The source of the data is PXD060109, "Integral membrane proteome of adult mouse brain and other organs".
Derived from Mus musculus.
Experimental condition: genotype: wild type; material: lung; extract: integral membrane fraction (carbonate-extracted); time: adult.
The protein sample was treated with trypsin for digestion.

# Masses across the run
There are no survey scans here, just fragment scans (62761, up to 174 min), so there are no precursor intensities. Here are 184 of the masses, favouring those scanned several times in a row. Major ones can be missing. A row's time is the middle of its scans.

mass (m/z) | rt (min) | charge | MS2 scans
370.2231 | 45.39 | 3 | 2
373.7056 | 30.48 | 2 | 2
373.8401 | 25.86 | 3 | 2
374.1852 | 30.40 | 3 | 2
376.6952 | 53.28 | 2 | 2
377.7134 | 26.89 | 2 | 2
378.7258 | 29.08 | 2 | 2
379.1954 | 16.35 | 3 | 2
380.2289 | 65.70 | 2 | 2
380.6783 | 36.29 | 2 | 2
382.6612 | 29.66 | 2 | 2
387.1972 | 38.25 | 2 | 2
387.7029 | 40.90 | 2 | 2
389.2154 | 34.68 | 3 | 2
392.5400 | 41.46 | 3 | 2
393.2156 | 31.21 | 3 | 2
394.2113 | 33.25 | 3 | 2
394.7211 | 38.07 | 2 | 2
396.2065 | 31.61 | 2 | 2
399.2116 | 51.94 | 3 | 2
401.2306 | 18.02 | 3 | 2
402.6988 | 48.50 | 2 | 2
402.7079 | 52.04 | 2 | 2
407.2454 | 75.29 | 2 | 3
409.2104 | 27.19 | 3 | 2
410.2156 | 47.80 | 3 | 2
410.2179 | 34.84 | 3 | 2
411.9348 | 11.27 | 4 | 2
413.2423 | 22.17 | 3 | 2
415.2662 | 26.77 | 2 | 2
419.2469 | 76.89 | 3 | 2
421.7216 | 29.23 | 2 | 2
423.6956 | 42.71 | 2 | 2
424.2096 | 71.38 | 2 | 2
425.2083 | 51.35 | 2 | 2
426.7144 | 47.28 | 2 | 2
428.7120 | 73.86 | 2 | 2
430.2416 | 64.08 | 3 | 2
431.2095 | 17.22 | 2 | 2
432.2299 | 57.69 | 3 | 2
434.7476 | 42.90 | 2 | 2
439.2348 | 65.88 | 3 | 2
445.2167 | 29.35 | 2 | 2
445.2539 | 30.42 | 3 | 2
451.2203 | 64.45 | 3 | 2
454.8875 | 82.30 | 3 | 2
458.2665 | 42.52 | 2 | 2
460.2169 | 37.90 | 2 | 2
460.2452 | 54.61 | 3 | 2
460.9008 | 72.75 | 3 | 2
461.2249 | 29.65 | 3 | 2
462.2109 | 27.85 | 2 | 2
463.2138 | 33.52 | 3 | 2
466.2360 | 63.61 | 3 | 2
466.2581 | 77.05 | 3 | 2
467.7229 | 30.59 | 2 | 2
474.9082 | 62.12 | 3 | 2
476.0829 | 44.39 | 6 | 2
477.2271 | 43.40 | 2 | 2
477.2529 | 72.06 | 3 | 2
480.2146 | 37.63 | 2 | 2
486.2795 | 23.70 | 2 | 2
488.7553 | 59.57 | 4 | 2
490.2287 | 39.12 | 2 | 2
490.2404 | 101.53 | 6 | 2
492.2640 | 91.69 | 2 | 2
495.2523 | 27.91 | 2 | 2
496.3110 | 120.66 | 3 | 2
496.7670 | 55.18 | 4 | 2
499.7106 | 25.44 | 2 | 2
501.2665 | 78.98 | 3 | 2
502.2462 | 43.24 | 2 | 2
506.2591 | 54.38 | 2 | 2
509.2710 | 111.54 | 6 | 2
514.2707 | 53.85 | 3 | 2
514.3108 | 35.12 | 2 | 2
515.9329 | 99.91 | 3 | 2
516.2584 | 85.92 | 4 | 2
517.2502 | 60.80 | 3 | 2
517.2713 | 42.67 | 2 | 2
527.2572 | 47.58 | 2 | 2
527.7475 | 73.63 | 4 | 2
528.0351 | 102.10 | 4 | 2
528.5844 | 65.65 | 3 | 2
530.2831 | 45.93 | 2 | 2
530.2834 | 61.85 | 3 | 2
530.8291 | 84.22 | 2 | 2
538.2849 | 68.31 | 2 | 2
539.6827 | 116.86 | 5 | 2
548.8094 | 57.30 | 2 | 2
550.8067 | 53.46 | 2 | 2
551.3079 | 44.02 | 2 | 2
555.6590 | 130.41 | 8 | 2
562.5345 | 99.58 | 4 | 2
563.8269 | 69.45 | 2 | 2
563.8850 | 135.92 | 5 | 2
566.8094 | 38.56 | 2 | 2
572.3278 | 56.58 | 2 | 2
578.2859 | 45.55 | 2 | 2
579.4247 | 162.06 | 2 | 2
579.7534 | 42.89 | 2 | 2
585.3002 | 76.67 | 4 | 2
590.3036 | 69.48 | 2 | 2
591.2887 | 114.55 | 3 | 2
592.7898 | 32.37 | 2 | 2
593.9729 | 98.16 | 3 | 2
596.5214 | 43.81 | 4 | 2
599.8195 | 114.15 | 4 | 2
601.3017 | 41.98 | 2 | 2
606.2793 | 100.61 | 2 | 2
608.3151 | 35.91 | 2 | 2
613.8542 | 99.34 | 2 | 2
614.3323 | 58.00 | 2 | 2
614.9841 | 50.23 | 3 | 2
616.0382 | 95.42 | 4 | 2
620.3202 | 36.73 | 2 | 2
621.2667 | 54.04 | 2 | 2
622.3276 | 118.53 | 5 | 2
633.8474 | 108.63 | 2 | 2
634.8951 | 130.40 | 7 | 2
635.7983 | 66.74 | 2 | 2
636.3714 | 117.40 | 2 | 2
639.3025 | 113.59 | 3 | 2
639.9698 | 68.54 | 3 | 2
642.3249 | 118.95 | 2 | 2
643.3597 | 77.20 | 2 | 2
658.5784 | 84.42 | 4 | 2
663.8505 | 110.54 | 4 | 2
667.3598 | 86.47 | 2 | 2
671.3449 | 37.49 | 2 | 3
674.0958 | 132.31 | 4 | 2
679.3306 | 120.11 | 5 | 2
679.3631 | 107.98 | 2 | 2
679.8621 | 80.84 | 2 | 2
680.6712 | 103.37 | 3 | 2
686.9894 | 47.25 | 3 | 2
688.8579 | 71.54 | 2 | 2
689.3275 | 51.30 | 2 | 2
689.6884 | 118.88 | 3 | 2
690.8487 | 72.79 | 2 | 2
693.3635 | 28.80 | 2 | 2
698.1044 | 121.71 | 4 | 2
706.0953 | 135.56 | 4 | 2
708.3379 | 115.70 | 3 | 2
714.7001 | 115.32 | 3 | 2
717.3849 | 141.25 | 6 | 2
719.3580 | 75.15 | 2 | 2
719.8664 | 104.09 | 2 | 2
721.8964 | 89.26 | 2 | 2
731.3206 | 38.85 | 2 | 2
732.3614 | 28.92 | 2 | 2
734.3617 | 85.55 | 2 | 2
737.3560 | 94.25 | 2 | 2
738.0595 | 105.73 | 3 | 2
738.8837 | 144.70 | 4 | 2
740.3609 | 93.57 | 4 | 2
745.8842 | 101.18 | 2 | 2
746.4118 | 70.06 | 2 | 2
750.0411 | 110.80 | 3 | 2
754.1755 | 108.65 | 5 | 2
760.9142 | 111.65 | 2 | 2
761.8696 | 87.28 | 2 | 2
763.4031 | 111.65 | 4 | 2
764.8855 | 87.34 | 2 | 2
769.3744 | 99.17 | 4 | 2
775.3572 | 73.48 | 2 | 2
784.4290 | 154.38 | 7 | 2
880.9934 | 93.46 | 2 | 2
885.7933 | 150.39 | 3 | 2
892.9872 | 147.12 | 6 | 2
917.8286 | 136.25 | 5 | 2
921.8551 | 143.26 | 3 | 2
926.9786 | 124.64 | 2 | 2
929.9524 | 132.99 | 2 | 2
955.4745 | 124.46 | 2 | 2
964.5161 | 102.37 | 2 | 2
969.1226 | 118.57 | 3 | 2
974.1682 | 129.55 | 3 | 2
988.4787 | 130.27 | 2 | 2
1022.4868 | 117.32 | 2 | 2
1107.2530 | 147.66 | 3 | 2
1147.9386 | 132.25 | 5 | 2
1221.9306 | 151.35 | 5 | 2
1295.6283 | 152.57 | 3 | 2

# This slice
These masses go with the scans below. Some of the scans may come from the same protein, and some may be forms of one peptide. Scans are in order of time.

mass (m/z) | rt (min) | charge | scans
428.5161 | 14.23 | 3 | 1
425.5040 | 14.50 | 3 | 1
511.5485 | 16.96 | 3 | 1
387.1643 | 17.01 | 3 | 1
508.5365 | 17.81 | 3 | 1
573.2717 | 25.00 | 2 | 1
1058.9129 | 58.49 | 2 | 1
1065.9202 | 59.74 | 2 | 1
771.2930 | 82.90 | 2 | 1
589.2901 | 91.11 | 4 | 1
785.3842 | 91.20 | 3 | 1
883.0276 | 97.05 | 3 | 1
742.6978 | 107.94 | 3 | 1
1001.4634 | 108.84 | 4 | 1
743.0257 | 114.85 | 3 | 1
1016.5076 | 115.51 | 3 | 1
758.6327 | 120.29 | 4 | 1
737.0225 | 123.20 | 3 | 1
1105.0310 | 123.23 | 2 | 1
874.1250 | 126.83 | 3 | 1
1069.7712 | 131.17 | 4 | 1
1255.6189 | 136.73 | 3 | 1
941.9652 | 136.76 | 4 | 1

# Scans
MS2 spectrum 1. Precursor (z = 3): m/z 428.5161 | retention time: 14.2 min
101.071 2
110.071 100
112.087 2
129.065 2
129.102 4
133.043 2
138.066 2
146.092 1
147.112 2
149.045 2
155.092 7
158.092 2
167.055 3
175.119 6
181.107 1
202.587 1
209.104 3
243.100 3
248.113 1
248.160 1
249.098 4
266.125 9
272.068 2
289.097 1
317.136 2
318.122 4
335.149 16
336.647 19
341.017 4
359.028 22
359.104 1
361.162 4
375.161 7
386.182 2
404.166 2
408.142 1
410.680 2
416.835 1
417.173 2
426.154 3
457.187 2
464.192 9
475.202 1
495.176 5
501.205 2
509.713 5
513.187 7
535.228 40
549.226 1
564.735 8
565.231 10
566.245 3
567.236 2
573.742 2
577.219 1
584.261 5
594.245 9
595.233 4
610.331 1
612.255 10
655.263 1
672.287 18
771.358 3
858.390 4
Call: HQC[Carbamidomethyl]SVHAEC[Carbamidomethyl]R (0.99)
Peak labels: y1 at 175.119, y2 at 335.149, y3 at 464.192, y4 at 535.228, y5 at 672.287, y5²⁺ at 336.647, y6 at 771.358, y6²⁺ at 386.182, y7 at 858.390, y8²⁺ at 509.713, y9²⁺ at 573.742, b2 at 266.125, b3 at 426.154, b4 at 513.187, b5 at 612.255, b6²⁺ at 375.161, b7²⁺ at 410.680, b8²⁺ at 475.202, y1-NH3 at 158.092, y2-NH3 at 318.122, y5-NH3 at 655.263, y8-NH3²⁺ at 501.205, y9-H2O²⁺ at 564.735, y9-NH3²⁺ at 565.231, b2-H2O at 248.113, b2-NH3 at 249.098, b3-H2O at 408.142, b4-H2O at 495.176, b5-H2O at 594.245, b5-NH3 at 595.233, a5 at 584.261, internal-HA-CO at 181.107, internal-HA at 209.104, internal-QC[Carbamidomethyl] at 289.097, imm Q at 101.071, imm H at 110.071, imm R-NH3 at 112.087, imm C(cam) at 133.043

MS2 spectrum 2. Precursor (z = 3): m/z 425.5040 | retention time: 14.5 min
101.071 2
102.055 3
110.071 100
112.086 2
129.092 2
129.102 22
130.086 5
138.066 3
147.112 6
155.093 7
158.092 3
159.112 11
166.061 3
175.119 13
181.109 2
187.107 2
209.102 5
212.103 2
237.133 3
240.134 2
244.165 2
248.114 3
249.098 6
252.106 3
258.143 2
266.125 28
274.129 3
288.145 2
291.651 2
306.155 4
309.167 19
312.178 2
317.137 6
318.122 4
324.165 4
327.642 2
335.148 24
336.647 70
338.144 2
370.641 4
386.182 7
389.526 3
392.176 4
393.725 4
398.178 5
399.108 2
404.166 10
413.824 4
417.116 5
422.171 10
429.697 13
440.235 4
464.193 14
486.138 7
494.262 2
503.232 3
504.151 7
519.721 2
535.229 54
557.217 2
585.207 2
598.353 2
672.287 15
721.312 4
Against scan 1, this peptide measures about 9.04 Da lighter. Recurring here: scan 1's b2, y1, y2, y3, y4, y5, y5²⁺ and y6²⁺. Shifted by that mass, divided by the ion's charge: that scan's b3 to 417.116, b4 to 504.151, b6²⁺ to 370.641.
Call: HQC[Trioxidation]SVHAEC[Carbamidomethyl]R (0.90)
Peak labels: y1 at 175.119, y2 at 335.148, y3 at 464.193, y4 at 535.229, y5 at 672.287, y5²⁺ at 336.647, y6²⁺ at 386.182, y7²⁺ at 429.697, b2 at 266.125, b3 at 417.116, b4 at 504.151, b6²⁺ at 370.641, y1-NH3 at 158.092, y2-H2O at 317.137, y2-NH3 at 318.122, y5-H2O²⁺ at 327.642, b2-H2O at 248.114, b2-NH3 at 249.098, b3-H2O at 399.108, b4-H2O at 486.138, b5-H2O at 585.207, internal-SV-CO at 159.112, internal-HA-CO at 181.109, internal-SV at 187.107, internal-HA at 209.102, internal-VH at 237.133, internal-SVH-H2O at 306.155, internal-SVH at 324.165, internal-HAE at 338.144, imm Q at 101.071, imm E at 102.055, imm H at 110.071, imm R-NH3 at 112.086

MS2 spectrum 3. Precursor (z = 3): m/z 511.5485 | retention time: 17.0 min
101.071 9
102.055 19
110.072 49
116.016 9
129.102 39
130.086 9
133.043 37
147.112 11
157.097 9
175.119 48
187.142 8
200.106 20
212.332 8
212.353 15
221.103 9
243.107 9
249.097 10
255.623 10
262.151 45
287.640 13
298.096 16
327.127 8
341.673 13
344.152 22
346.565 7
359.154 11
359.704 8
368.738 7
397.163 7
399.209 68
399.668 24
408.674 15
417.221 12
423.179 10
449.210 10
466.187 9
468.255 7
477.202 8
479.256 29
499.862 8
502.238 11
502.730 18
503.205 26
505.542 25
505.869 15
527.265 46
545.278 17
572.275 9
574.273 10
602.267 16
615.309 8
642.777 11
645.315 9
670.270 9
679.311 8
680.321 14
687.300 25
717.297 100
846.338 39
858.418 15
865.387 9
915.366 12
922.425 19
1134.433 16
Call: AC[Carbamidomethyl]RDVDEC[Carbamidomethyl]QHSR (0.99)
Peak labels: y1 at 175.119, y2 at 262.151, y3 at 399.209, y3²⁺ at 200.106, y4 at 527.265, y5 at 687.300, y5²⁺ at 344.152, y6²⁺ at 408.674, y7²⁺ at 466.187, b4 at 503.205, b5 at 602.267, b6 at 717.297, b6²⁺ at 359.154, b7 at 846.338, b9 at 1134.433, y4-NH3²⁺ at 255.623, y5-NH3 at 670.270, y6-H2O²⁺ at 399.668, y10-NH3²⁺ at 642.777, a5 at 574.273, parent-H2O³⁺ at 505.542, parent-NH3³⁺ at 505.869, imm Q at 101.071, imm E at 102.055, imm H at 110.072, imm C(cam) at 133.043

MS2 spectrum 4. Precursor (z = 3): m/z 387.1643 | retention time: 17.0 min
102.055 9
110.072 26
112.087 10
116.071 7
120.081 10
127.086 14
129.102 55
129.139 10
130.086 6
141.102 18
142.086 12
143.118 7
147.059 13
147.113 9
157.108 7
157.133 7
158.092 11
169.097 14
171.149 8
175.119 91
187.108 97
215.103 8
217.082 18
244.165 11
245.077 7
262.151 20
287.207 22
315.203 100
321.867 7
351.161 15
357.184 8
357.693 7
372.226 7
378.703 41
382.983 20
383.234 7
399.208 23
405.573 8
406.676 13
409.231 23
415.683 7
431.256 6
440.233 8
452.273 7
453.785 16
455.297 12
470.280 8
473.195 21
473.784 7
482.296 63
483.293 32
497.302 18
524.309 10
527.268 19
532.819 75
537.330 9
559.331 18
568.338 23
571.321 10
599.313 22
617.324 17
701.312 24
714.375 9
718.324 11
Compared with scan 3, the neutral mass is about 373.15 Da lighter. Shared peaks include scan 3's y1, y2, y3 and y4.
Call: DVDEC[Propionamide]QHSR (0.90)
Peak labels: y1 at 175.119, y2 at 262.151, y3 at 399.208, y4 at 527.268, y5 at 701.312, y5²⁺ at 351.161, y6²⁺ at 415.683, y7²⁺ at 473.195, b2 at 215.103, y1-H2O at 157.108, y1-NH3 at 158.092, y6-H2O²⁺ at 406.676, a2 at 187.108, imm E at 102.055, imm H at 110.072, imm R-NH3 at 112.087

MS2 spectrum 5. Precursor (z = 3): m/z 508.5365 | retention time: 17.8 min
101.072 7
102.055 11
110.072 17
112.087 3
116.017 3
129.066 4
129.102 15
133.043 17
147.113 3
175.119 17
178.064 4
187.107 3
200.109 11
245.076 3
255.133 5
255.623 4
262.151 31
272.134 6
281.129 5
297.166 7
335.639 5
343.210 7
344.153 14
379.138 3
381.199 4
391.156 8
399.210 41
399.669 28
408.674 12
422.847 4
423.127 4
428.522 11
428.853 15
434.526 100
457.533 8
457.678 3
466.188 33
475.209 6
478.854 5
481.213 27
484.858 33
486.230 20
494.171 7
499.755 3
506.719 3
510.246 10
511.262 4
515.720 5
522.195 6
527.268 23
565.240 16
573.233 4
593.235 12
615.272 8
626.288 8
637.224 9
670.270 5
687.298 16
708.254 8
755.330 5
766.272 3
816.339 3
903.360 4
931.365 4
Relative to scan 3, the neutral mass is about 9.04 Da lighter. Recurring here: that scan's y2, y3, y3²⁺, y4, y5, y5²⁺, y6²⁺ and y7²⁺. Shifted by that mass: that scan's b4 to 494.171, b5 to 593.235, b6 to 708.254.
Call: AC[Trioxidation]RDVDEC[Carbamidomethyl]QHSR (0.85); something else (0.15)
Peak labels: y1 at 175.119, y2 at 262.151, y3 at 399.210, y3²⁺ at 200.109, y4 at 527.268, y5 at 687.298, y5²⁺ at 344.153, y6 at 816.339, y6²⁺ at 408.674, y7 at 931.365, y7²⁺ at 466.188, y8²⁺ at 515.720, y9²⁺ at 573.233, y10³⁺ at 434.526, y11³⁺ at 484.858, b3 at 379.138, b4 at 494.171, b5 at 593.235, b6 at 708.254, y3-H2O at 381.199, y4-NH3 at 510.246, y4-H2O²⁺ at 255.133, y4-NH3²⁺ at 255.623, y5-NH3 at 670.270, y5-NH3²⁺ at 335.639, y6-H2O²⁺ at 399.669, y7-NH3²⁺ at 457.678, y8-H2O²⁺ at 506.719, a5 at 565.240, internal-DE at 245.076, internal-RD at 272.134, internal-C[Trioxidation]RD at 423.127, internal-RDVD at 486.230, internal-C[Trioxidation]RDV at 522.195, imm Q at 101.072, imm E at 102.055, imm H at 110.072, imm R-NH3 at 112.087, imm C(cam) at 133.043

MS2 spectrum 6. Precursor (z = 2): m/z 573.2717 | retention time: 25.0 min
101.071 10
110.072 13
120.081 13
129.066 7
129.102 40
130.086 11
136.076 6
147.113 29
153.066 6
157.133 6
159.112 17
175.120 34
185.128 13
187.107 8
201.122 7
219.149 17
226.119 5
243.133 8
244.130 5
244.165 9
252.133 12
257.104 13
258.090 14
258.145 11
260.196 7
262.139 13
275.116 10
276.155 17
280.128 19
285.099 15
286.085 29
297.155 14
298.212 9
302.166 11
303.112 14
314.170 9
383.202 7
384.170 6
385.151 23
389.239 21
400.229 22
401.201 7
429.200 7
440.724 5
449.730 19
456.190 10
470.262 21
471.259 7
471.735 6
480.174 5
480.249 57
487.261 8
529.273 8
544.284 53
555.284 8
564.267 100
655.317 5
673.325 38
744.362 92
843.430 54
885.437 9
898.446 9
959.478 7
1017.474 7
Call: QC[Propionamide]VAEGSPQR (0.90)
Peak labels: y1 at 175.120, y3 at 400.229, y4 at 487.261, y5 at 544.284, y6 at 673.325, y7 at 744.362, y8 at 843.430, y9 at 1017.474, b2 at 303.112, y3-NH3 at 383.202, y6-H2O at 655.317, b2-H2O at 285.099, b2-NH3 at 286.085, b3-H2O at 384.170, b3-NH3 at 385.151, b4-NH3 at 456.190, a1 at 101.071, a2 at 275.116, parent-H2O²⁺ at 564.267, internal-PQ at 226.119

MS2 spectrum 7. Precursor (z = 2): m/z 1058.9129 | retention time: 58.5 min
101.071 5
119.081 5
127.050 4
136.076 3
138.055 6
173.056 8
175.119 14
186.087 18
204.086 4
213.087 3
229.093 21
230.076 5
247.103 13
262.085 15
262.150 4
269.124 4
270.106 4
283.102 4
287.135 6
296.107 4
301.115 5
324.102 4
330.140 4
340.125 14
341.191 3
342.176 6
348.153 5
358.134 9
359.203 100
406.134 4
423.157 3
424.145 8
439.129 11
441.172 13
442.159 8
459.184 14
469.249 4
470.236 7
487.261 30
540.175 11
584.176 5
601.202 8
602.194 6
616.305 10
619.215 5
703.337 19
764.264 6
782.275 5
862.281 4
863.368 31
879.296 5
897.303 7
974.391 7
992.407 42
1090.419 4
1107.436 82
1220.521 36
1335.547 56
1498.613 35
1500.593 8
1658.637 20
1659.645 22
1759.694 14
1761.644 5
Call: GDGQTC[Carbamidomethyl]YDIDEC[Carbamidomethyl]SEQPSR (0.99)
Peak labels: y1 at 175.119, y2 at 262.150, y3 at 359.203, y4 at 487.261, y5 at 616.305, y6 at 703.337, y7 at 863.368, y8 at 992.407, y9 at 1107.436, y10 at 1220.521, y11 at 1335.547, y12 at 1498.613, y13 at 1658.637, y14 at 1759.694, b2 at 173.056, b3 at 230.076, b4 at 358.134, b5 at 459.184, b6 at 619.215, b7 at 782.275, b8 at 897.303, y3-H2O at 341.191, y3-NH3 at 342.176, y4-H2O at 469.249, y4-NH3 at 470.236, y8-H2O at 974.391, y9-NH3 at 1090.419, b4-H2O at 340.125, b5-H2O at 441.172, b5-NH3 at 442.159, b6-H2O at 601.202, b7-H2O at 764.264, b8-H2O at 879.296, a4 at 330.140, internal-GQ at 186.087, internal-TC[Carbamidomethyl] at 262.085, internal-GQT-H2O at 269.124, internal-GQT at 287.135, internal-C[Carbamidomethyl]Y-CO at 296.107, internal-DGQ at 301.115, internal-C[Carbamidomethyl]Y at 324.102, internal-C[Carbamidomethyl]YD at 439.129, internal-TC[Carbamidomethyl]YD at 540.175, imm Q at 101.071, imm Y at 136.076, y13 M+1 at 1659.645

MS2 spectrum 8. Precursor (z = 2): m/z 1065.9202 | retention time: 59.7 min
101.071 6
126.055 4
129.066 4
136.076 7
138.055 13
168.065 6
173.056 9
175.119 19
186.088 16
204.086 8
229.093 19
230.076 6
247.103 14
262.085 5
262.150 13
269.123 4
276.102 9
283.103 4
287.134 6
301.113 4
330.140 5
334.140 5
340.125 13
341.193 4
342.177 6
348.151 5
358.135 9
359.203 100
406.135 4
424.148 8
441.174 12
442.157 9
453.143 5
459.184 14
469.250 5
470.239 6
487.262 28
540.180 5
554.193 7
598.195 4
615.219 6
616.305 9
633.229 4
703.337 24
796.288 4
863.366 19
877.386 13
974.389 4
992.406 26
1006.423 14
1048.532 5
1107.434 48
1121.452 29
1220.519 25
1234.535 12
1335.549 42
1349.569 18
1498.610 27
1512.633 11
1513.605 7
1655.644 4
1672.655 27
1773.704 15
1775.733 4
Against scan 7, the neutral mass is about 14.01 Da heavier. Recurring here: that scan's y5, y6, y7, y8, y9, y10, y11 and y12. Moved by the same mass: scan 7's b6 to 633.229, b7 to 796.288, y13 to 1672.655, y14 to 1773.704.
Call: GDGQTC[Propionamide]YDIDEC[Carbamidomethyl]SEQPSR (0.90)
Peak labels: y1 at 175.119, y2 at 262.150, y3 at 359.203, y4 at 487.262, y5 at 616.305, y6 at 703.337, y7 at 863.366, y8 at 992.406, y9 at 1107.434, y10 at 1220.519, y11 at 1335.549, y12 at 1498.610, y13 at 1672.655, y14 at 1773.704, b2 at 173.056, b3 at 230.076, b4 at 358.135, b5 at 459.184, b6 at 633.229, b7 at 796.288, y3-H2O at 341.193, y3-NH3 at 342.177, y4-H2O at 469.250, y4-NH3 at 470.239, y13-NH3 at 1655.644, b4-H2O at 340.125, b5-H2O at 441.174, b5-NH3 at 442.157, b6-H2O at 615.219, a4 at 330.140, internal-GQ at 186.088, internal-GQT-H2O at 269.123, internal-TC[Propionamide] at 276.102, internal-GQT at 287.134, internal-DGQ at 301.113, internal-C[Propionamide]YD at 453.143, internal-TC[Propionamide]YD at 554.193, imm Q at 101.071, imm Y at 136.076

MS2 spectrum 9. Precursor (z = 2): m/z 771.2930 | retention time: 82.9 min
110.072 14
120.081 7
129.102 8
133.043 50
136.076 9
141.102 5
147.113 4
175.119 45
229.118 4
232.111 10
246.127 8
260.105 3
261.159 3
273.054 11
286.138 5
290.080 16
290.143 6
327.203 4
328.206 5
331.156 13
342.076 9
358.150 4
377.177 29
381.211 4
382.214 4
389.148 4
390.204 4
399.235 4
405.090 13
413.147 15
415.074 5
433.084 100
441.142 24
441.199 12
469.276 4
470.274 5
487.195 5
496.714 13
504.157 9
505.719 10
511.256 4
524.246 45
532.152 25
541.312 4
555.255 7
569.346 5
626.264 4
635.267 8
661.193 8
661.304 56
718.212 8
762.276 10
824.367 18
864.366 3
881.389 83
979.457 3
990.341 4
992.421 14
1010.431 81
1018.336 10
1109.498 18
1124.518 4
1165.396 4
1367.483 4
Call: C[Pyro-carbamidomethyl]EC[Carbamidomethyl]VEGYHFSDR (0.75); something else (0.25)
Peak labels: y1 at 175.119, y2 at 290.143, y3 at 377.177, y4 at 524.246, y5 at 661.304, y6 at 824.367, y7 at 881.389, y7²⁺ at 441.199, y8 at 1010.431, y8²⁺ at 505.719, y9 at 1109.498, y9²⁺ at 555.255, y10²⁺ at 635.267, b2 at 273.054, b3 at 433.084, b4 at 532.152, b5 at 661.193, b6 at 718.212, b8 at 1018.336, b9 at 1165.396, y7-NH3 at 864.366, y8-H2O at 992.421, y8-H2O²⁺ at 496.714, y10-H2O²⁺ at 626.264, b3-H2O at 415.074, a3 at 405.090, a4 at 504.157, a8 at 990.341, internal-VE at 229.118, internal-C[Carbamidomethyl]V-CO at 232.111, internal-C[Carbamidomethyl]V at 260.105, internal-VEG at 286.138, internal-EC[Carbamidomethyl] at 290.080, internal-GYH at 358.150, internal-EC[Carbamidomethyl]V at 389.148, internal-EGYH at 487.195, imm H at 110.072, imm F at 120.081, imm C(cam) at 133.043, imm Y at 136.076

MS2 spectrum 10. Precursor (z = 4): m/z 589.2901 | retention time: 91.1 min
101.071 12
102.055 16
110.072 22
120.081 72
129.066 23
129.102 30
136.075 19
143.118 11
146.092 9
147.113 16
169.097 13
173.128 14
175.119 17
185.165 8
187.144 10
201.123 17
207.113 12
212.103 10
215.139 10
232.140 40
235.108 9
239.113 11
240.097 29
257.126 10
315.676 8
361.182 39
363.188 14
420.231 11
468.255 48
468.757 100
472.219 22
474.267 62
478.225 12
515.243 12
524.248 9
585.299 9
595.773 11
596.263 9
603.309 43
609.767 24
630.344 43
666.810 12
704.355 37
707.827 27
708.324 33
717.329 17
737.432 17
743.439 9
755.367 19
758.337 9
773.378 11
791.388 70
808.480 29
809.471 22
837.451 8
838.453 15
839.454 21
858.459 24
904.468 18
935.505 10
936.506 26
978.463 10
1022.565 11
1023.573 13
Call: QQFSGIDEHGHLTISTELEGR (0.90)
Peak labels: y1 at 175.119, y2 at 232.140, y3 at 361.182, y4 at 474.267, y5 at 603.309, y6 at 704.355, y7 at 791.388, y8 at 904.468, b2 at 257.126, y5-H2O at 585.299, y7-H2O at 773.378, b2-H2O at 239.113, b2-NH3 at 240.097, b11-H2O²⁺ at 609.767, b13-NH3²⁺ at 717.329, a1 at 101.071, internal-IS-CO at 173.128, internal-LT-CO at 187.144, internal-IS at 201.123, internal-FS-CO at 207.113, internal-LT at 215.139, internal-FS at 235.108, imm E at 102.055, imm H at 110.072, imm F at 120.081
Likely co-fragmented peptide: KGVNLPGAAVDLPAVSEK (3+), giving y1 at 147.113, y3 at 363.188, y6 at 630.344, b8 at 737.432, y8 at 858.459, b11 at 1022.565

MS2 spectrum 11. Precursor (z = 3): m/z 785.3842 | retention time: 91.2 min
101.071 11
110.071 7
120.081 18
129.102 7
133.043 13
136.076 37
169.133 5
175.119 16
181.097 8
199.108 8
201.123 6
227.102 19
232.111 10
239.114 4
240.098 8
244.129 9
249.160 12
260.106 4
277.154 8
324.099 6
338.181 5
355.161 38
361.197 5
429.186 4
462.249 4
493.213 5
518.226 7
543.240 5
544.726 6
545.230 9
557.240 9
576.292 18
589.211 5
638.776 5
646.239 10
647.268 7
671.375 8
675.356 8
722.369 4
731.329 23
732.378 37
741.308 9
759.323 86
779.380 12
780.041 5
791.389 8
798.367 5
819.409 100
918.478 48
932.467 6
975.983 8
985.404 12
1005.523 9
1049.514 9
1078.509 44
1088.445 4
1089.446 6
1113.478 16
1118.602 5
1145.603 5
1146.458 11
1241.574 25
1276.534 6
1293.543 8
Call: QQFSGIDEHGHLTISTELEGR (0.90)
Peak labels: y1 at 175.119, y3²⁺ at 181.097, y7 at 791.389, y9 at 1005.523, y10 at 1118.602, y17²⁺ at 932.467, y18²⁺ at 975.983, y19²⁺ at 1049.514, b2-H2O at 239.114, b2-NH3 at 240.098, b7-NH3 at 759.323, a1 at 101.071, parent-H2O³⁺ at 779.380, imm H at 110.071, imm F at 120.081
Likely co-fragmented peptide: FGSHC[Carbamidomethyl]GIPEQYC[Carbamidomethyl]VSGVNTWR (3+), giving y2 at 361.197, b4 at 429.186, y3 at 462.249, y4 at 576.292, b6 at 646.239, y5 at 675.356, y6 at 732.378, y7 at 819.409, y8 at 918.478, y9 at 1078.509, b10 at 1113.478, y10 at 1241.574

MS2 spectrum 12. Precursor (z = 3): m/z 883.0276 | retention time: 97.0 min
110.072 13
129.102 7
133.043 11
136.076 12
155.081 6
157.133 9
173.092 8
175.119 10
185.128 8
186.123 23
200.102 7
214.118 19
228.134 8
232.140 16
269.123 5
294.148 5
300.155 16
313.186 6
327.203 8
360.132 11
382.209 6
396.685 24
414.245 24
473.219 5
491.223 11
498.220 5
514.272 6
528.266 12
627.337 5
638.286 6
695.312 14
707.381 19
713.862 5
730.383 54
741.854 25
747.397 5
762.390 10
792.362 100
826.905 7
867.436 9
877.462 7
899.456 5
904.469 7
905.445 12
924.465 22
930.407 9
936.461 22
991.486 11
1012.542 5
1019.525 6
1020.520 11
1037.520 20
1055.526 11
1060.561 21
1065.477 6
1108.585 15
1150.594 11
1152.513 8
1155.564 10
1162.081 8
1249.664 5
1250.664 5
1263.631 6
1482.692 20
Call: AQC[Carbamidomethyl]IYM[Oxidation]GGSSYTC[Carbamidomethyl]SC[Carbamidomethyl]LPGFSGDGR (0.99)
Peak labels: y1 at 175.119, y2 at 232.140, y5 at 491.223, y6 at 638.286, y7 at 695.312, y8 at 792.362, y8²⁺ at 396.685, y9 at 905.445, y10 at 1065.477, y11 at 1152.513, b2 at 200.102, b3 at 360.132, b4 at 473.219, imm C(cam) at 133.043, imm Y at 136.076
Likely co-fragmented peptide: NVINVQTDLGIPETPKPSC[Carbamidomethyl]GDPAAR (3+), giving b2 at 214.118, b3 at 327.203, y4 at 414.245, y9 at 930.407, y14 at 1482.692

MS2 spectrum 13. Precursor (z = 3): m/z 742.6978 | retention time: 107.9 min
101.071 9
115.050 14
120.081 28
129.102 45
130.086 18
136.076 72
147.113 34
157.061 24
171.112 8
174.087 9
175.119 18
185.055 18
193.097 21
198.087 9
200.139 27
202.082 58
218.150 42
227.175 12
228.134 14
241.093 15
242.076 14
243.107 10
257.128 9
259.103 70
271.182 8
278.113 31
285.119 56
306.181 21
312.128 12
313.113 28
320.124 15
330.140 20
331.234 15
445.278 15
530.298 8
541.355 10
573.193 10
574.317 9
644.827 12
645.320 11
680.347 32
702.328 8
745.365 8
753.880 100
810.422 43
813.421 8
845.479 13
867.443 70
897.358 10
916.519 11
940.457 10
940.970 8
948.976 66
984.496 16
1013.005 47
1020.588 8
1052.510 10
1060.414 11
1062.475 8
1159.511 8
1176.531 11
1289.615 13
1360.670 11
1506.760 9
Call: SNGAYNIFANDRESIENLAK (0.99)
Peak labels: y1 at 147.113, y2 at 218.150, y3 at 331.234, y4 at 445.278, y5 at 574.317, y9²⁺ at 530.298, y11²⁺ at 644.827, y12²⁺ at 680.347, y13 at 1506.760, y13²⁺ at 753.880, y14²⁺ at 810.422, y15²⁺ at 867.443, y16²⁺ at 948.976, y17²⁺ at 984.496, y18²⁺ at 1013.005, b2 at 202.082, b3 at 259.103, b4 at 330.140, y1-H2O at 129.102, y1-NH3 at 130.086, y2-H2O at 200.139, y13-NH3²⁺ at 745.365, y16-NH3²⁺ at 940.457, b2-NH3 at 185.055, b3-H2O at 241.093, b3-NH3 at 242.076, b4-H2O at 312.128, b4-NH3 at 313.113, a2 at 174.087, internal-NI at 228.134, internal-NGA at 243.107, internal-YN at 278.113, imm F at 120.081, imm Y at 136.076

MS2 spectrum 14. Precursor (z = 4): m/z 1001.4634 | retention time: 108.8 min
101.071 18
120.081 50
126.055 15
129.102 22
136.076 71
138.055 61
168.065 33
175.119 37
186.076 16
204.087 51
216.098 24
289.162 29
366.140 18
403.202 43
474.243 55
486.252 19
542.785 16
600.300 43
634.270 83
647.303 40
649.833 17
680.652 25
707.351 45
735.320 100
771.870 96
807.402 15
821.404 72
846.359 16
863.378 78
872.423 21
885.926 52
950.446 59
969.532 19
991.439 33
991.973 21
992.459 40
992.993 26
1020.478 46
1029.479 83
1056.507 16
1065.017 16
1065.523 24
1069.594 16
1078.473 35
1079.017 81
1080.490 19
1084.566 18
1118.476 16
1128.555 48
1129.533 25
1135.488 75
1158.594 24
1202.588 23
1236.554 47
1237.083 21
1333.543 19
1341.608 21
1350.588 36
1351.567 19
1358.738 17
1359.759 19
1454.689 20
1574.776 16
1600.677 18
Call: FPQHHPQVIDVDEVEETGVVFSYNTGSQQTC[Carbamidomethyl]ANNR (0.99)
Peak labels: y1 at 175.119, y2 at 289.162, y3 at 403.202, y4 at 474.243, y5 at 634.270, y6 at 735.320, y7 at 863.378, y8 at 991.439, y9 at 1078.473, y10 at 1135.488, y11 at 1236.554, y12 at 1350.588, y14 at 1600.677, b5 at 647.303, b7 at 872.423, b8²⁺ at 486.252, b9 at 1084.566, b9²⁺ at 542.785, b10²⁺ at 600.300, b11²⁺ at 649.833, b12²⁺ at 707.351, b13²⁺ at 771.870, b14²⁺ at 821.404, b15²⁺ at 885.926, b16²⁺ at 950.446, b18²⁺ at 1029.479, b19²⁺ at 1079.017, b20²⁺ at 1128.555, y7-NH3 at 846.359, y10-NH3 at 1118.476, y12-NH3 at 1333.543, b17-H2O²⁺ at 991.973, b17-NH3²⁺ at 992.459, b18-H2O²⁺ at 1020.478, b22-NH3²⁺ at 1237.083, b26-NH3²⁺ at 1454.689, internal-NT at 216.098, imm Q at 101.071, imm F at 120.081, imm Y at 136.076

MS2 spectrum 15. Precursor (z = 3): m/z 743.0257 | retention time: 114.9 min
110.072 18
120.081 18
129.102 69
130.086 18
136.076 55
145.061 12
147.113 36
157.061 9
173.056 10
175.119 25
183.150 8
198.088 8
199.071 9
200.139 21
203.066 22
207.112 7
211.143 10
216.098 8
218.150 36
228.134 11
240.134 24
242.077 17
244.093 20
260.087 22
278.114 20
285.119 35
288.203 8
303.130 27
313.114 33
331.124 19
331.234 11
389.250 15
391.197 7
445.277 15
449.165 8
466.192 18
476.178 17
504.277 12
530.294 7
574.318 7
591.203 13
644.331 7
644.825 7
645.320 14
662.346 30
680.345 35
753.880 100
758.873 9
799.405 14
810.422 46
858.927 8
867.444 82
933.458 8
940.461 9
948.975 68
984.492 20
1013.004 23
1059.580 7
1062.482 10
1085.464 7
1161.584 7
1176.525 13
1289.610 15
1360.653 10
Compared with scan 13, the neutral mass is about 0.98 Da heavier. Shared peaks include that scan's y11²⁺, y12²⁺, y13²⁺, y14²⁺, y15²⁺, y16²⁺, y17²⁺ and y18²⁺. Shifted by that mass: that scan's b2 to 203.066, b3 to 260.087, b4 to 331.124.
Call: SN[Deamidated]GAYNIFANDRESIENLAK (0.98)
Peak labels: y1 at 147.113, y2 at 218.150, y3 at 331.234, y4 at 445.277, y5 at 574.318, y9 at 1059.580, y9²⁺ at 530.294, y11²⁺ at 644.825, y12²⁺ at 680.345, y13²⁺ at 753.880, y14²⁺ at 810.422, y15²⁺ at 867.444, y16²⁺ at 948.975, y17²⁺ at 984.492, y18²⁺ at 1013.004, b2 at 203.066, b3 at 260.087, b4 at 331.124, y1-H2O at 129.102, y1-NH3 at 130.086, y2-H2O at 200.139, y15-NH3²⁺ at 858.927, y16-NH3²⁺ at 940.461, b3-H2O at 242.077, b4-H2O at 313.114, b5-H2O at 476.178, b6-NH3 at 591.203, a4 at 303.130, internal-N[Deamidated]G-CO at 145.061, internal-N[Deamidated]G at 173.056, internal-EN-CO at 216.098, internal-NI at 228.134, internal-EN at 244.093, internal-YN at 278.114, internal-YNI at 391.197, imm F at 120.081, imm Y at 136.076

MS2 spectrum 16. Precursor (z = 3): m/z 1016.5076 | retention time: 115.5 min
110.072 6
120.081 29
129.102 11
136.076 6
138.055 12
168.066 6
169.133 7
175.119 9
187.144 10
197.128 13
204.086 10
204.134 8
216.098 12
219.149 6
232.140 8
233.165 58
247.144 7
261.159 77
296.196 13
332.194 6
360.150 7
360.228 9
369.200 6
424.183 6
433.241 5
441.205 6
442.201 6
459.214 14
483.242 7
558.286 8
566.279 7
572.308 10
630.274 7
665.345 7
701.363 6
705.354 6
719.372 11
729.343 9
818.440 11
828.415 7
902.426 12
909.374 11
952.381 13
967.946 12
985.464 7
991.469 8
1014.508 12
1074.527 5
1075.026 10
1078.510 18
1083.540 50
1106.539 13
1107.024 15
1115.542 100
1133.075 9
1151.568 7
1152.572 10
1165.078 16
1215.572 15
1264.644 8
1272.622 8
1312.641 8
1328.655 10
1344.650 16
Call: IFVGSSQVPVVFENTDLHSYVVM[Oxidation]NHGR (0.99)
Peak labels: y1 at 175.119, y2 at 232.140, y3 at 369.200, y4 at 483.242, y5 at 630.274, y6 at 729.343, y7 at 828.415, y8 at 991.469, y9 at 1078.510, y10 at 1215.572, y11 at 1328.655, y16²⁺ at 967.946, y19²⁺ at 1115.542, y20²⁺ at 1165.078, y22²⁺ at 1272.622, y24²⁺ at 1344.650, b2 at 261.159, b3 at 360.228, b7 at 719.372, b8 at 818.440, y5-CH4SO at 566.279, y6-CH4SO at 665.345, y9-CH4SO at 1014.508, y19-CH4SO²⁺ at 1083.540, y19-H2O²⁺ at 1106.539, y19-NH3²⁺ at 1107.024, y20-CH4SO²⁺ at 1133.075, y24-CH4SO²⁺ at 1312.641, b7-H2O at 701.363, b21-NH3²⁺ at 1151.568, a2 at 233.165, internal-VP-CO at 169.133, internal-VP at 197.128, internal-SQ at 216.098, internal-FV-CO at 219.149, internal-FV at 247.144, internal-VPV at 296.196, internal-GSSQ at 360.150, internal-PVVFE at 572.308, imm H at 110.072, imm F at 120.081, imm Y at 136.076

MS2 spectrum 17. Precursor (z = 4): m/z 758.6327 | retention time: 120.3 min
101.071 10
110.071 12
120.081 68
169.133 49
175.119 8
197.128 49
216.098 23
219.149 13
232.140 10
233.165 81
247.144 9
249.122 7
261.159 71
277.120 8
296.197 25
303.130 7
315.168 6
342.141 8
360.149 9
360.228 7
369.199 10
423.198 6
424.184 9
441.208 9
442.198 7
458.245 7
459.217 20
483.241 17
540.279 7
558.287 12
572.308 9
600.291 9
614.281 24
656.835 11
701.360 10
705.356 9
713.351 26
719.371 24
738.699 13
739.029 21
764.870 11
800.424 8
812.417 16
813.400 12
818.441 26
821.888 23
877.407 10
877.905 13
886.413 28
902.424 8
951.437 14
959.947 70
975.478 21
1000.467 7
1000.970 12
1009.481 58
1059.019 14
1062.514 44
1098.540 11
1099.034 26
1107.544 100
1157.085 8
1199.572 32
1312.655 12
Compared with scan 16, the neutral mass is about 16.00 Da lighter. Recurring here: that scan's b2, b3, b7, b8, y1, y2, y3 and y4. Moved by the same mass: scan 16's y5 to 614.281, y6 to 713.351, y7 to 812.417, y8 to 975.478, y9 to 1062.514.
Call: IFVGSSQVPVVFENTDLHSYVVMNHGR (0.99)
Peak labels: y1 at 175.119, y2 at 232.140, y3 at 369.199, y4 at 483.241, y5 at 614.281, y6 at 713.351, y7 at 812.417, y8 at 975.478, y9 at 1062.514, y10 at 1199.572, y10²⁺ at 600.291, y11 at 1312.655, y11²⁺ at 656.835, y13²⁺ at 764.870, y14²⁺ at 821.888, y15²⁺ at 886.413, y16²⁺ at 959.947, y17²⁺ at 1009.481, y18²⁺ at 1059.019, y19²⁺ at 1107.544, y19³⁺ at 738.699, y20²⁺ at 1157.085, b2 at 261.159, b3 at 360.228, b7 at 719.371, b8 at 818.441, y15-H2O²⁺ at 877.407, y15-NH3²⁺ at 877.905, y16-NH3²⁺ at 951.437, y17-H2O²⁺ at 1000.467, y17-NH3²⁺ at 1000.970, y19-H2O²⁺ at 1098.540, y19-NH3²⁺ at 1099.034, b7-H2O at 701.360, b8-H2O at 800.424, a2 at 233.165, internal-VP-CO at 169.133, internal-VP at 197.128, internal-SQ at 216.098, internal-FV-CO at 219.149, internal-FV at 247.144, internal-FE-CO at 249.122, internal-FE at 277.120, internal-VPV at 296.197, internal-SSQ at 303.130, internal-SQV at 315.168, internal-GSSQ at 360.149, internal-PVVFE at 572.308, imm Q at 101.071, imm H at 110.071, imm F at 120.081, y19³⁺ M+1 at 739.029

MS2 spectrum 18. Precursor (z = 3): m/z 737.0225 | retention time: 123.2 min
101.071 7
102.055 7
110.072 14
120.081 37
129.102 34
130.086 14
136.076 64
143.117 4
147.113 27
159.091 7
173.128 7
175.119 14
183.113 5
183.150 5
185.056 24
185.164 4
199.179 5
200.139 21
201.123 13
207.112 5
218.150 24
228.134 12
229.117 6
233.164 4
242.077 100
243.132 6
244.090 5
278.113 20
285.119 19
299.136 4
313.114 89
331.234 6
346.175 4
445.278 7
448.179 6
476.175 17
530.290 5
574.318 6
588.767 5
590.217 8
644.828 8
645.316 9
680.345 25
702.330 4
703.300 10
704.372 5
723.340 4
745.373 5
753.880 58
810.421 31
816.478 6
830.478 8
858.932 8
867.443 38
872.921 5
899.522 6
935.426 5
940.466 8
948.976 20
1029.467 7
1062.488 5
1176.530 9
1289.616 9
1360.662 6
Relative to scan 13, the neutral mass is about 17.03 Da lighter. Recurring here: scan 13's y5, y9²⁺, y11²⁺, y12²⁺, y13²⁺, y14²⁺, y15²⁺ and y16²⁺. Shifted by that mass: scan 13's b2 to 185.056, b3 to 242.077, b4 to 313.114.
Call: SN[Ammonia-loss]GAYNIFANDRESIENLAK (0.70); something else (0.30)
Peak labels: y1 at 147.113, y2 at 218.150, y3 at 331.234, y4 at 445.278, y5 at 574.318, y9²⁺ at 530.290, y11²⁺ at 644.828, y12²⁺ at 680.345, y13²⁺ at 753.880, y14²⁺ at 810.421, y15²⁺ at 867.443, y16²⁺ at 948.976, b2 at 185.056, b3 at 242.077, b4 at 313.114, b5 at 476.175, b6 at 590.217, b7 at 703.300, y1-H2O at 129.102, y1-NH3 at 130.086, y2-H2O at 200.139, y2-NH3 at 201.123, y13-NH3²⁺ at 745.373, y15-NH3²⁺ at 858.932, y16-NH3²⁺ at 940.466, a4 at 285.119, a5 at 448.179, internal-NI at 228.134, internal-IE at 243.132, internal-EN at 244.090, internal-YN at 278.113, imm E at 102.055, imm F at 120.081, imm Y at 136.076

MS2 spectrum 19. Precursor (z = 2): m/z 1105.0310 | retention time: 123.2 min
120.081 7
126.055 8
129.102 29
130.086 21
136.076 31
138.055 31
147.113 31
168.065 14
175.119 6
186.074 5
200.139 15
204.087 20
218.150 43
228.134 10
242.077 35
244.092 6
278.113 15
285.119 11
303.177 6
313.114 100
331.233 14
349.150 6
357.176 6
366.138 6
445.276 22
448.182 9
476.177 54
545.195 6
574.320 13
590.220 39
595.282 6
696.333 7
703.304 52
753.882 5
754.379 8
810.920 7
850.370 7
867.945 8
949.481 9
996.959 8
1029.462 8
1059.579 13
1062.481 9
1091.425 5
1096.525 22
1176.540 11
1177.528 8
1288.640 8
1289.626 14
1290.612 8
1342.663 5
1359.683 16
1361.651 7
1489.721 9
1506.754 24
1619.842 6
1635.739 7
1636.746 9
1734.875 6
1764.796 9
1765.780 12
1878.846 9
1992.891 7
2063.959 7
Compared with scan 13, the neutral mass is about 17.02 Da lighter. Shared peaks include scan 13's y1, y2, y3, y4, y5, y13 and y13²⁺. Moved by the same mass: scan 13's b3 to 242.077, b4 to 313.114.
Call: SN[Ammonia-loss]GAYNIFANDRESIENLAK (0.70); something else (0.30)
Peak labels: y1 at 147.113, y2 at 218.150, y3 at 331.233, y4 at 445.276, y5 at 574.320, y9 at 1059.579, y11 at 1288.640, y12 at 1359.683, y13 at 1506.754, y13²⁺ at 753.882, y14 at 1619.842, b3 at 242.077, b4 at 313.114, b5 at 476.177, b6 at 590.220, b7 at 703.304, b8 at 850.370, b15 at 1635.739, b16 at 1764.796, y1-H2O at 129.102, y1-NH3 at 130.086, y2-H2O at 200.139, y12-NH3 at 1342.663, y13-NH3 at 1489.721, a4 at 285.119, a5 at 448.182, parent-NH3²⁺ at 1096.525, internal-NI at 228.134, internal-EN at 244.092, internal-YN at 278.113, internal-AYN at 349.150, internal-IEN at 357.176, imm F at 120.081, imm Y at 136.076, y13²⁺ M+1 at 754.379, b15 M+1 at 1636.746

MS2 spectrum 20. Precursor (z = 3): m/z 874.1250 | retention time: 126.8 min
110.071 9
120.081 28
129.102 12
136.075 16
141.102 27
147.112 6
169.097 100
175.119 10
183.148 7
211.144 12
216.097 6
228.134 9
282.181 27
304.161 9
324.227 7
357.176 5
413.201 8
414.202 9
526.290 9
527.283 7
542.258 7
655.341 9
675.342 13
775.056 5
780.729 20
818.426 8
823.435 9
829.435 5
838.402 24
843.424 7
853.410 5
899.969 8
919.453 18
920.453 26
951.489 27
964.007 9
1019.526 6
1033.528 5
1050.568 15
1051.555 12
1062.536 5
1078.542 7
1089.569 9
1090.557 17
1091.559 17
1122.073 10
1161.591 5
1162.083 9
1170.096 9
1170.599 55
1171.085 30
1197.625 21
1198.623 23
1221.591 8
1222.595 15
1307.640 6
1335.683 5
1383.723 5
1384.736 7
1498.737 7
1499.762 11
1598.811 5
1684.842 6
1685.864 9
Call: PALPSTQQLSVDSVFVLYNKEER (0.99)
Peak labels: y1 at 175.119, y2 at 304.161, y5 at 675.342, y6 at 838.402, y7 at 951.489, y8 at 1050.568, y9 at 1197.625, y11 at 1383.723, y12 at 1498.737, y14 at 1684.842, y20²⁺ at 1170.096, b2 at 169.097, b3 at 282.181, b8 at 823.435, y8-NH3 at 1033.528, y20-NH3²⁺ at 1161.591, b13-NH3 at 1307.640, a2 at 141.102, internal-LP-CO at 183.148, internal-LP at 211.144, internal-PSTQQ at 542.258, internal-PSTQQL at 655.341, imm F at 120.081, imm Y at 136.075, y20-NH3²⁺ M+1 at 1162.083, y9 M+1 at 1198.623, y11 M+1 at 1384.736

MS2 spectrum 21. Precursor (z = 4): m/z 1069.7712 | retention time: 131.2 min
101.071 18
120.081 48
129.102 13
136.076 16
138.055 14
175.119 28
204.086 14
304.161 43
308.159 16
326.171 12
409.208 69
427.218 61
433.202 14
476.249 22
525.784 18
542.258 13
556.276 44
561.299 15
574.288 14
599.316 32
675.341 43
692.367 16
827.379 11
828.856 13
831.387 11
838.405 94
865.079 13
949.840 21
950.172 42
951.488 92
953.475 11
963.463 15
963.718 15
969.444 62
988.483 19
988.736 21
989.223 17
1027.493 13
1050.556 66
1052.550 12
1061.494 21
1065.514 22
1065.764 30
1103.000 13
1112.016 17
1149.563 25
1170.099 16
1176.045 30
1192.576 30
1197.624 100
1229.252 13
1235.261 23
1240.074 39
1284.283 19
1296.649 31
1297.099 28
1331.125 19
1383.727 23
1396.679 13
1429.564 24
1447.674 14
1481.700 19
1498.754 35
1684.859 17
Compared with scan 20, this peptide measures about 1655.70 Da heavier. The peaks in common include that scan's y6, y7, y8, y9, y11, y12, y14 and y20²⁺.
Call: [Gln->pyro-Glu]-QTITFQEC[Carbamidomethyl]AHDDARPALPSTQQLSVDSVFVLYNKEER (0.99)
Peak labels: y1 at 175.119, y2 at 304.161, y3 at 433.202, y4 at 561.299, y5 at 675.341, y6 at 838.405, y7 at 951.488, y7²⁺ at 476.249, y8 at 1050.556, y8²⁺ at 525.784, y9 at 1197.624, y9²⁺ at 599.316, y11 at 1383.727, y11²⁺ at 692.367, y12 at 1498.754, y14 at 1684.859, y20²⁺ at 1170.099, y25³⁺ at 949.840, y34⁴⁺ at 988.483, b3 at 326.171, b4 at 427.218, b5 at 574.288, b7 at 831.387, b12 at 1429.564, b14²⁺ at 828.856, b17²⁺ at 969.444, b19²⁺ at 1061.494, b20²⁺ at 1112.016, b21²⁺ at 1176.045, b22²⁺ at 1240.074, b3-H2O at 308.159, b4-H2O at 409.208, b5-H2O at 556.276, b20-H2O²⁺ at 1103.000, b24-H2O²⁺ at 1331.125, parent-NH3⁴⁺ at 1065.514, internal-PSTQQ at 542.258, imm Q at 101.071, imm F at 120.081, imm Y at 136.076, y25³⁺ M+1 at 950.172, y34⁴⁺ M+1 at 988.736, parent-NH3⁴⁺ M+1 at 1065.764

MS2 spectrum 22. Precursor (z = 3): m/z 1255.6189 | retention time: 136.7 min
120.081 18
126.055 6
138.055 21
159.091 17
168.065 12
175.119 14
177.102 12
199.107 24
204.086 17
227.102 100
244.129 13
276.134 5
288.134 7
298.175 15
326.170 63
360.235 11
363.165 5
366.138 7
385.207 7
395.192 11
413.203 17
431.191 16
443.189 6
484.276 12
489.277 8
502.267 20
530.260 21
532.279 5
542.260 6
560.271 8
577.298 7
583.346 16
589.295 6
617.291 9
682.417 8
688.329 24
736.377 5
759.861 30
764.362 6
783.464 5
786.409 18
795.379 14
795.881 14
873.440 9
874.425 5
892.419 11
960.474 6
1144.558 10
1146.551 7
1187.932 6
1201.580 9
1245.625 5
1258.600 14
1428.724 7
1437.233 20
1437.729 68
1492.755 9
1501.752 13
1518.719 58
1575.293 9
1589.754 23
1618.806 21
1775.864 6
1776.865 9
Call: GFPEVSFQPTSVVVVTWESVAPYGGPSSSPAEEGKR (0.90)
Peak labels: y1 at 175.119, y3 at 360.235, y4 at 489.277, y7 at 786.409, y8 at 873.440, y9 at 960.474, y11 at 1144.558, y12 at 1201.580, y13 at 1258.600, y15 at 1518.719, y15²⁺ at 759.861, y16 at 1589.754, y16²⁺ at 795.379, y18 at 1775.864, b4 at 431.191, b5 at 530.260, b6 at 617.291, b7 at 764.362, b8 at 892.419, a2 at 177.102, a5 at 502.267, a6 at 589.295, internal-PEV at 326.170, internal-SFQ at 363.165, internal-PTSV at 385.207, internal-PEVS at 413.203, internal-PTSVV at 484.276, internal-PEVSF at 560.271, internal-PTSVVV at 583.346, internal-PEVSFQ at 688.329, imm F at 120.081, imm W at 159.091, y16²⁺ M+1 at 795.881, y18 M+1 at 1776.865

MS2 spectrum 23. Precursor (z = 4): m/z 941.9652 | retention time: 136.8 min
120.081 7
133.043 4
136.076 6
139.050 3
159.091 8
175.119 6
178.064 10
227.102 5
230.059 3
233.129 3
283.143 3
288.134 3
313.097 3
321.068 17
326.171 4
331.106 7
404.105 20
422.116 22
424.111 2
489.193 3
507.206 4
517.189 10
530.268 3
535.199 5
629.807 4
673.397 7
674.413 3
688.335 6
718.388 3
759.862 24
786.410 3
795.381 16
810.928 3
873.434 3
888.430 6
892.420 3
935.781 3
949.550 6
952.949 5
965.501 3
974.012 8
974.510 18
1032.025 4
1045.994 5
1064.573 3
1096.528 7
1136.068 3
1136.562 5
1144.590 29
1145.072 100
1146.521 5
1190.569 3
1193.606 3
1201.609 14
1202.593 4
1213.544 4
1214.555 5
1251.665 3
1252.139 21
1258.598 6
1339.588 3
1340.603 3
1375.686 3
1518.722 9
The same neutral mass as scan 22, at another charge and at about the same time. The peaks in common include scan 22's b8, y1, y7, y8, y13, y15, y15²⁺ and y16²⁺.
Call: GFPEVSFQPTSVVVVTWESVAPYGGPSSSPAEEGKR (0.90)
Peak labels: y1 at 175.119, y7 at 786.410, y8 at 873.434, y13 at 1258.598, y13²⁺ at 629.807, y15 at 1518.722, y15²⁺ at 759.862, y16²⁺ at 795.381, y18²⁺ at 888.430, y19²⁺ at 952.949, y20²⁺ at 1045.994, y21²⁺ at 1096.528, b5 at 530.268, b8 at 892.420, b13 at 1375.686, internal-PEV at 326.171, internal-PEVSFQ at 688.335, imm F at 120.081, imm Y at 136.076, imm W at 159.091

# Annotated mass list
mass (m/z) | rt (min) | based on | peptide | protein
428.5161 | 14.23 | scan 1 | HQC[Carbamidomethyl]SVHAEC[Carbamidomethyl]R | Nid1
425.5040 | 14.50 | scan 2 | HQC[Trioxidation]SVHAEC[Carbamidomethyl]R | Nid1
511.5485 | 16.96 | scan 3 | AC[Carbamidomethyl]RDVDEC[Carbamidomethyl]QHSR | Nid1
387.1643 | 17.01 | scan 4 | DVDEC[Propionamide]QHSR | Nid1
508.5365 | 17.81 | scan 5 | AC[Trioxidation]RDVDEC[Carbamidomethyl]QHSR | Nid1
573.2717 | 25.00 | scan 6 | QC[Propionamide]VAEGSPQR | Nid1
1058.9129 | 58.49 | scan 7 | GDGQTC[Carbamidomethyl]YDIDEC[Carbamidomethyl]SEQPSR | Nid1
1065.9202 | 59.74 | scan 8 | GDGQTC[Propionamide]YDIDEC[Carbamidomethyl]SEQPSR | Nid1
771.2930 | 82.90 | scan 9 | C[Pyro-carbamidomethyl]EC[Carbamidomethyl]VEGYHFSDR (uncertain) | Nid1, if the peptide is right
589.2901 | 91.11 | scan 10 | QQFSGIDEHGHLTISTELEGR | Nid1
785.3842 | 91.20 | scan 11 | QQFSGIDEHGHLTISTELEGR | Nid1
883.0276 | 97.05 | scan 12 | AQC[Carbamidomethyl]IYM[Oxidation]GGSSYTC[Carbamidomethyl]SC[Carbamidomethyl]LPGFSGDGR | Nid1
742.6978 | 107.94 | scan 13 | SNGAYNIFANDRESIENLAK | Nid1
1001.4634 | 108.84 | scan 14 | FPQHHPQVIDVDEVEETGVVFSYNTGSQQTC[Carbamidomethyl]ANNR | Nid1
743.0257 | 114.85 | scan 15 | SN[Deamidated]GAYNIFANDRESIENLAK | Nid1
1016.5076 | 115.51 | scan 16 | IFVGSSQVPVVFENTDLHSYVVM[Oxidation]NHGR | Nid1
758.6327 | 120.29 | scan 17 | IFVGSSQVPVVFENTDLHSYVVMNHGR | Nid1
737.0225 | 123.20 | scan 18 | SN[Ammonia-loss]GAYNIFANDRESIENLAK (uncertain) | Nid1, if the peptide is right
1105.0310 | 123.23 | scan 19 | SN[Ammonia-loss]GAYNIFANDRESIENLAK (uncertain) | Nid1, if the peptide is right
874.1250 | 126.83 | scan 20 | PALPSTQQLSVDSVFVLYNKEER | Nid1
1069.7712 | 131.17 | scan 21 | [Gln->pyro-Glu]-QTITFQEC[Carbamidomethyl]AHDDARPALPSTQQLSVDSVFVLYNKEER | Nid1
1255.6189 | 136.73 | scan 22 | GFPEVSFQPTSVVVVTWESVAPYGGPSSSPAEEGKR | Nid1
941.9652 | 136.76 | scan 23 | GFPEVSFQPTSVVVVTWESVAPYGGPSSSPAEEGKR | Nid1

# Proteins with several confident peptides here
- Scans 1, 2, 3, 4, 5, 6, 7, 8, 10, 11, 12, 13, 14, 15, 16, 17, 20, 21, 22 and 23: 13 peptides of Nidogen-1 (Nid1, P10493). These scans cover residues 141-176, 232-251, 358-402, 422-431, 440-466, 533-553, 609-645, 701-718 and 773-808 of its 1245 residues. Scans 9, 18 and 19 may belong here too.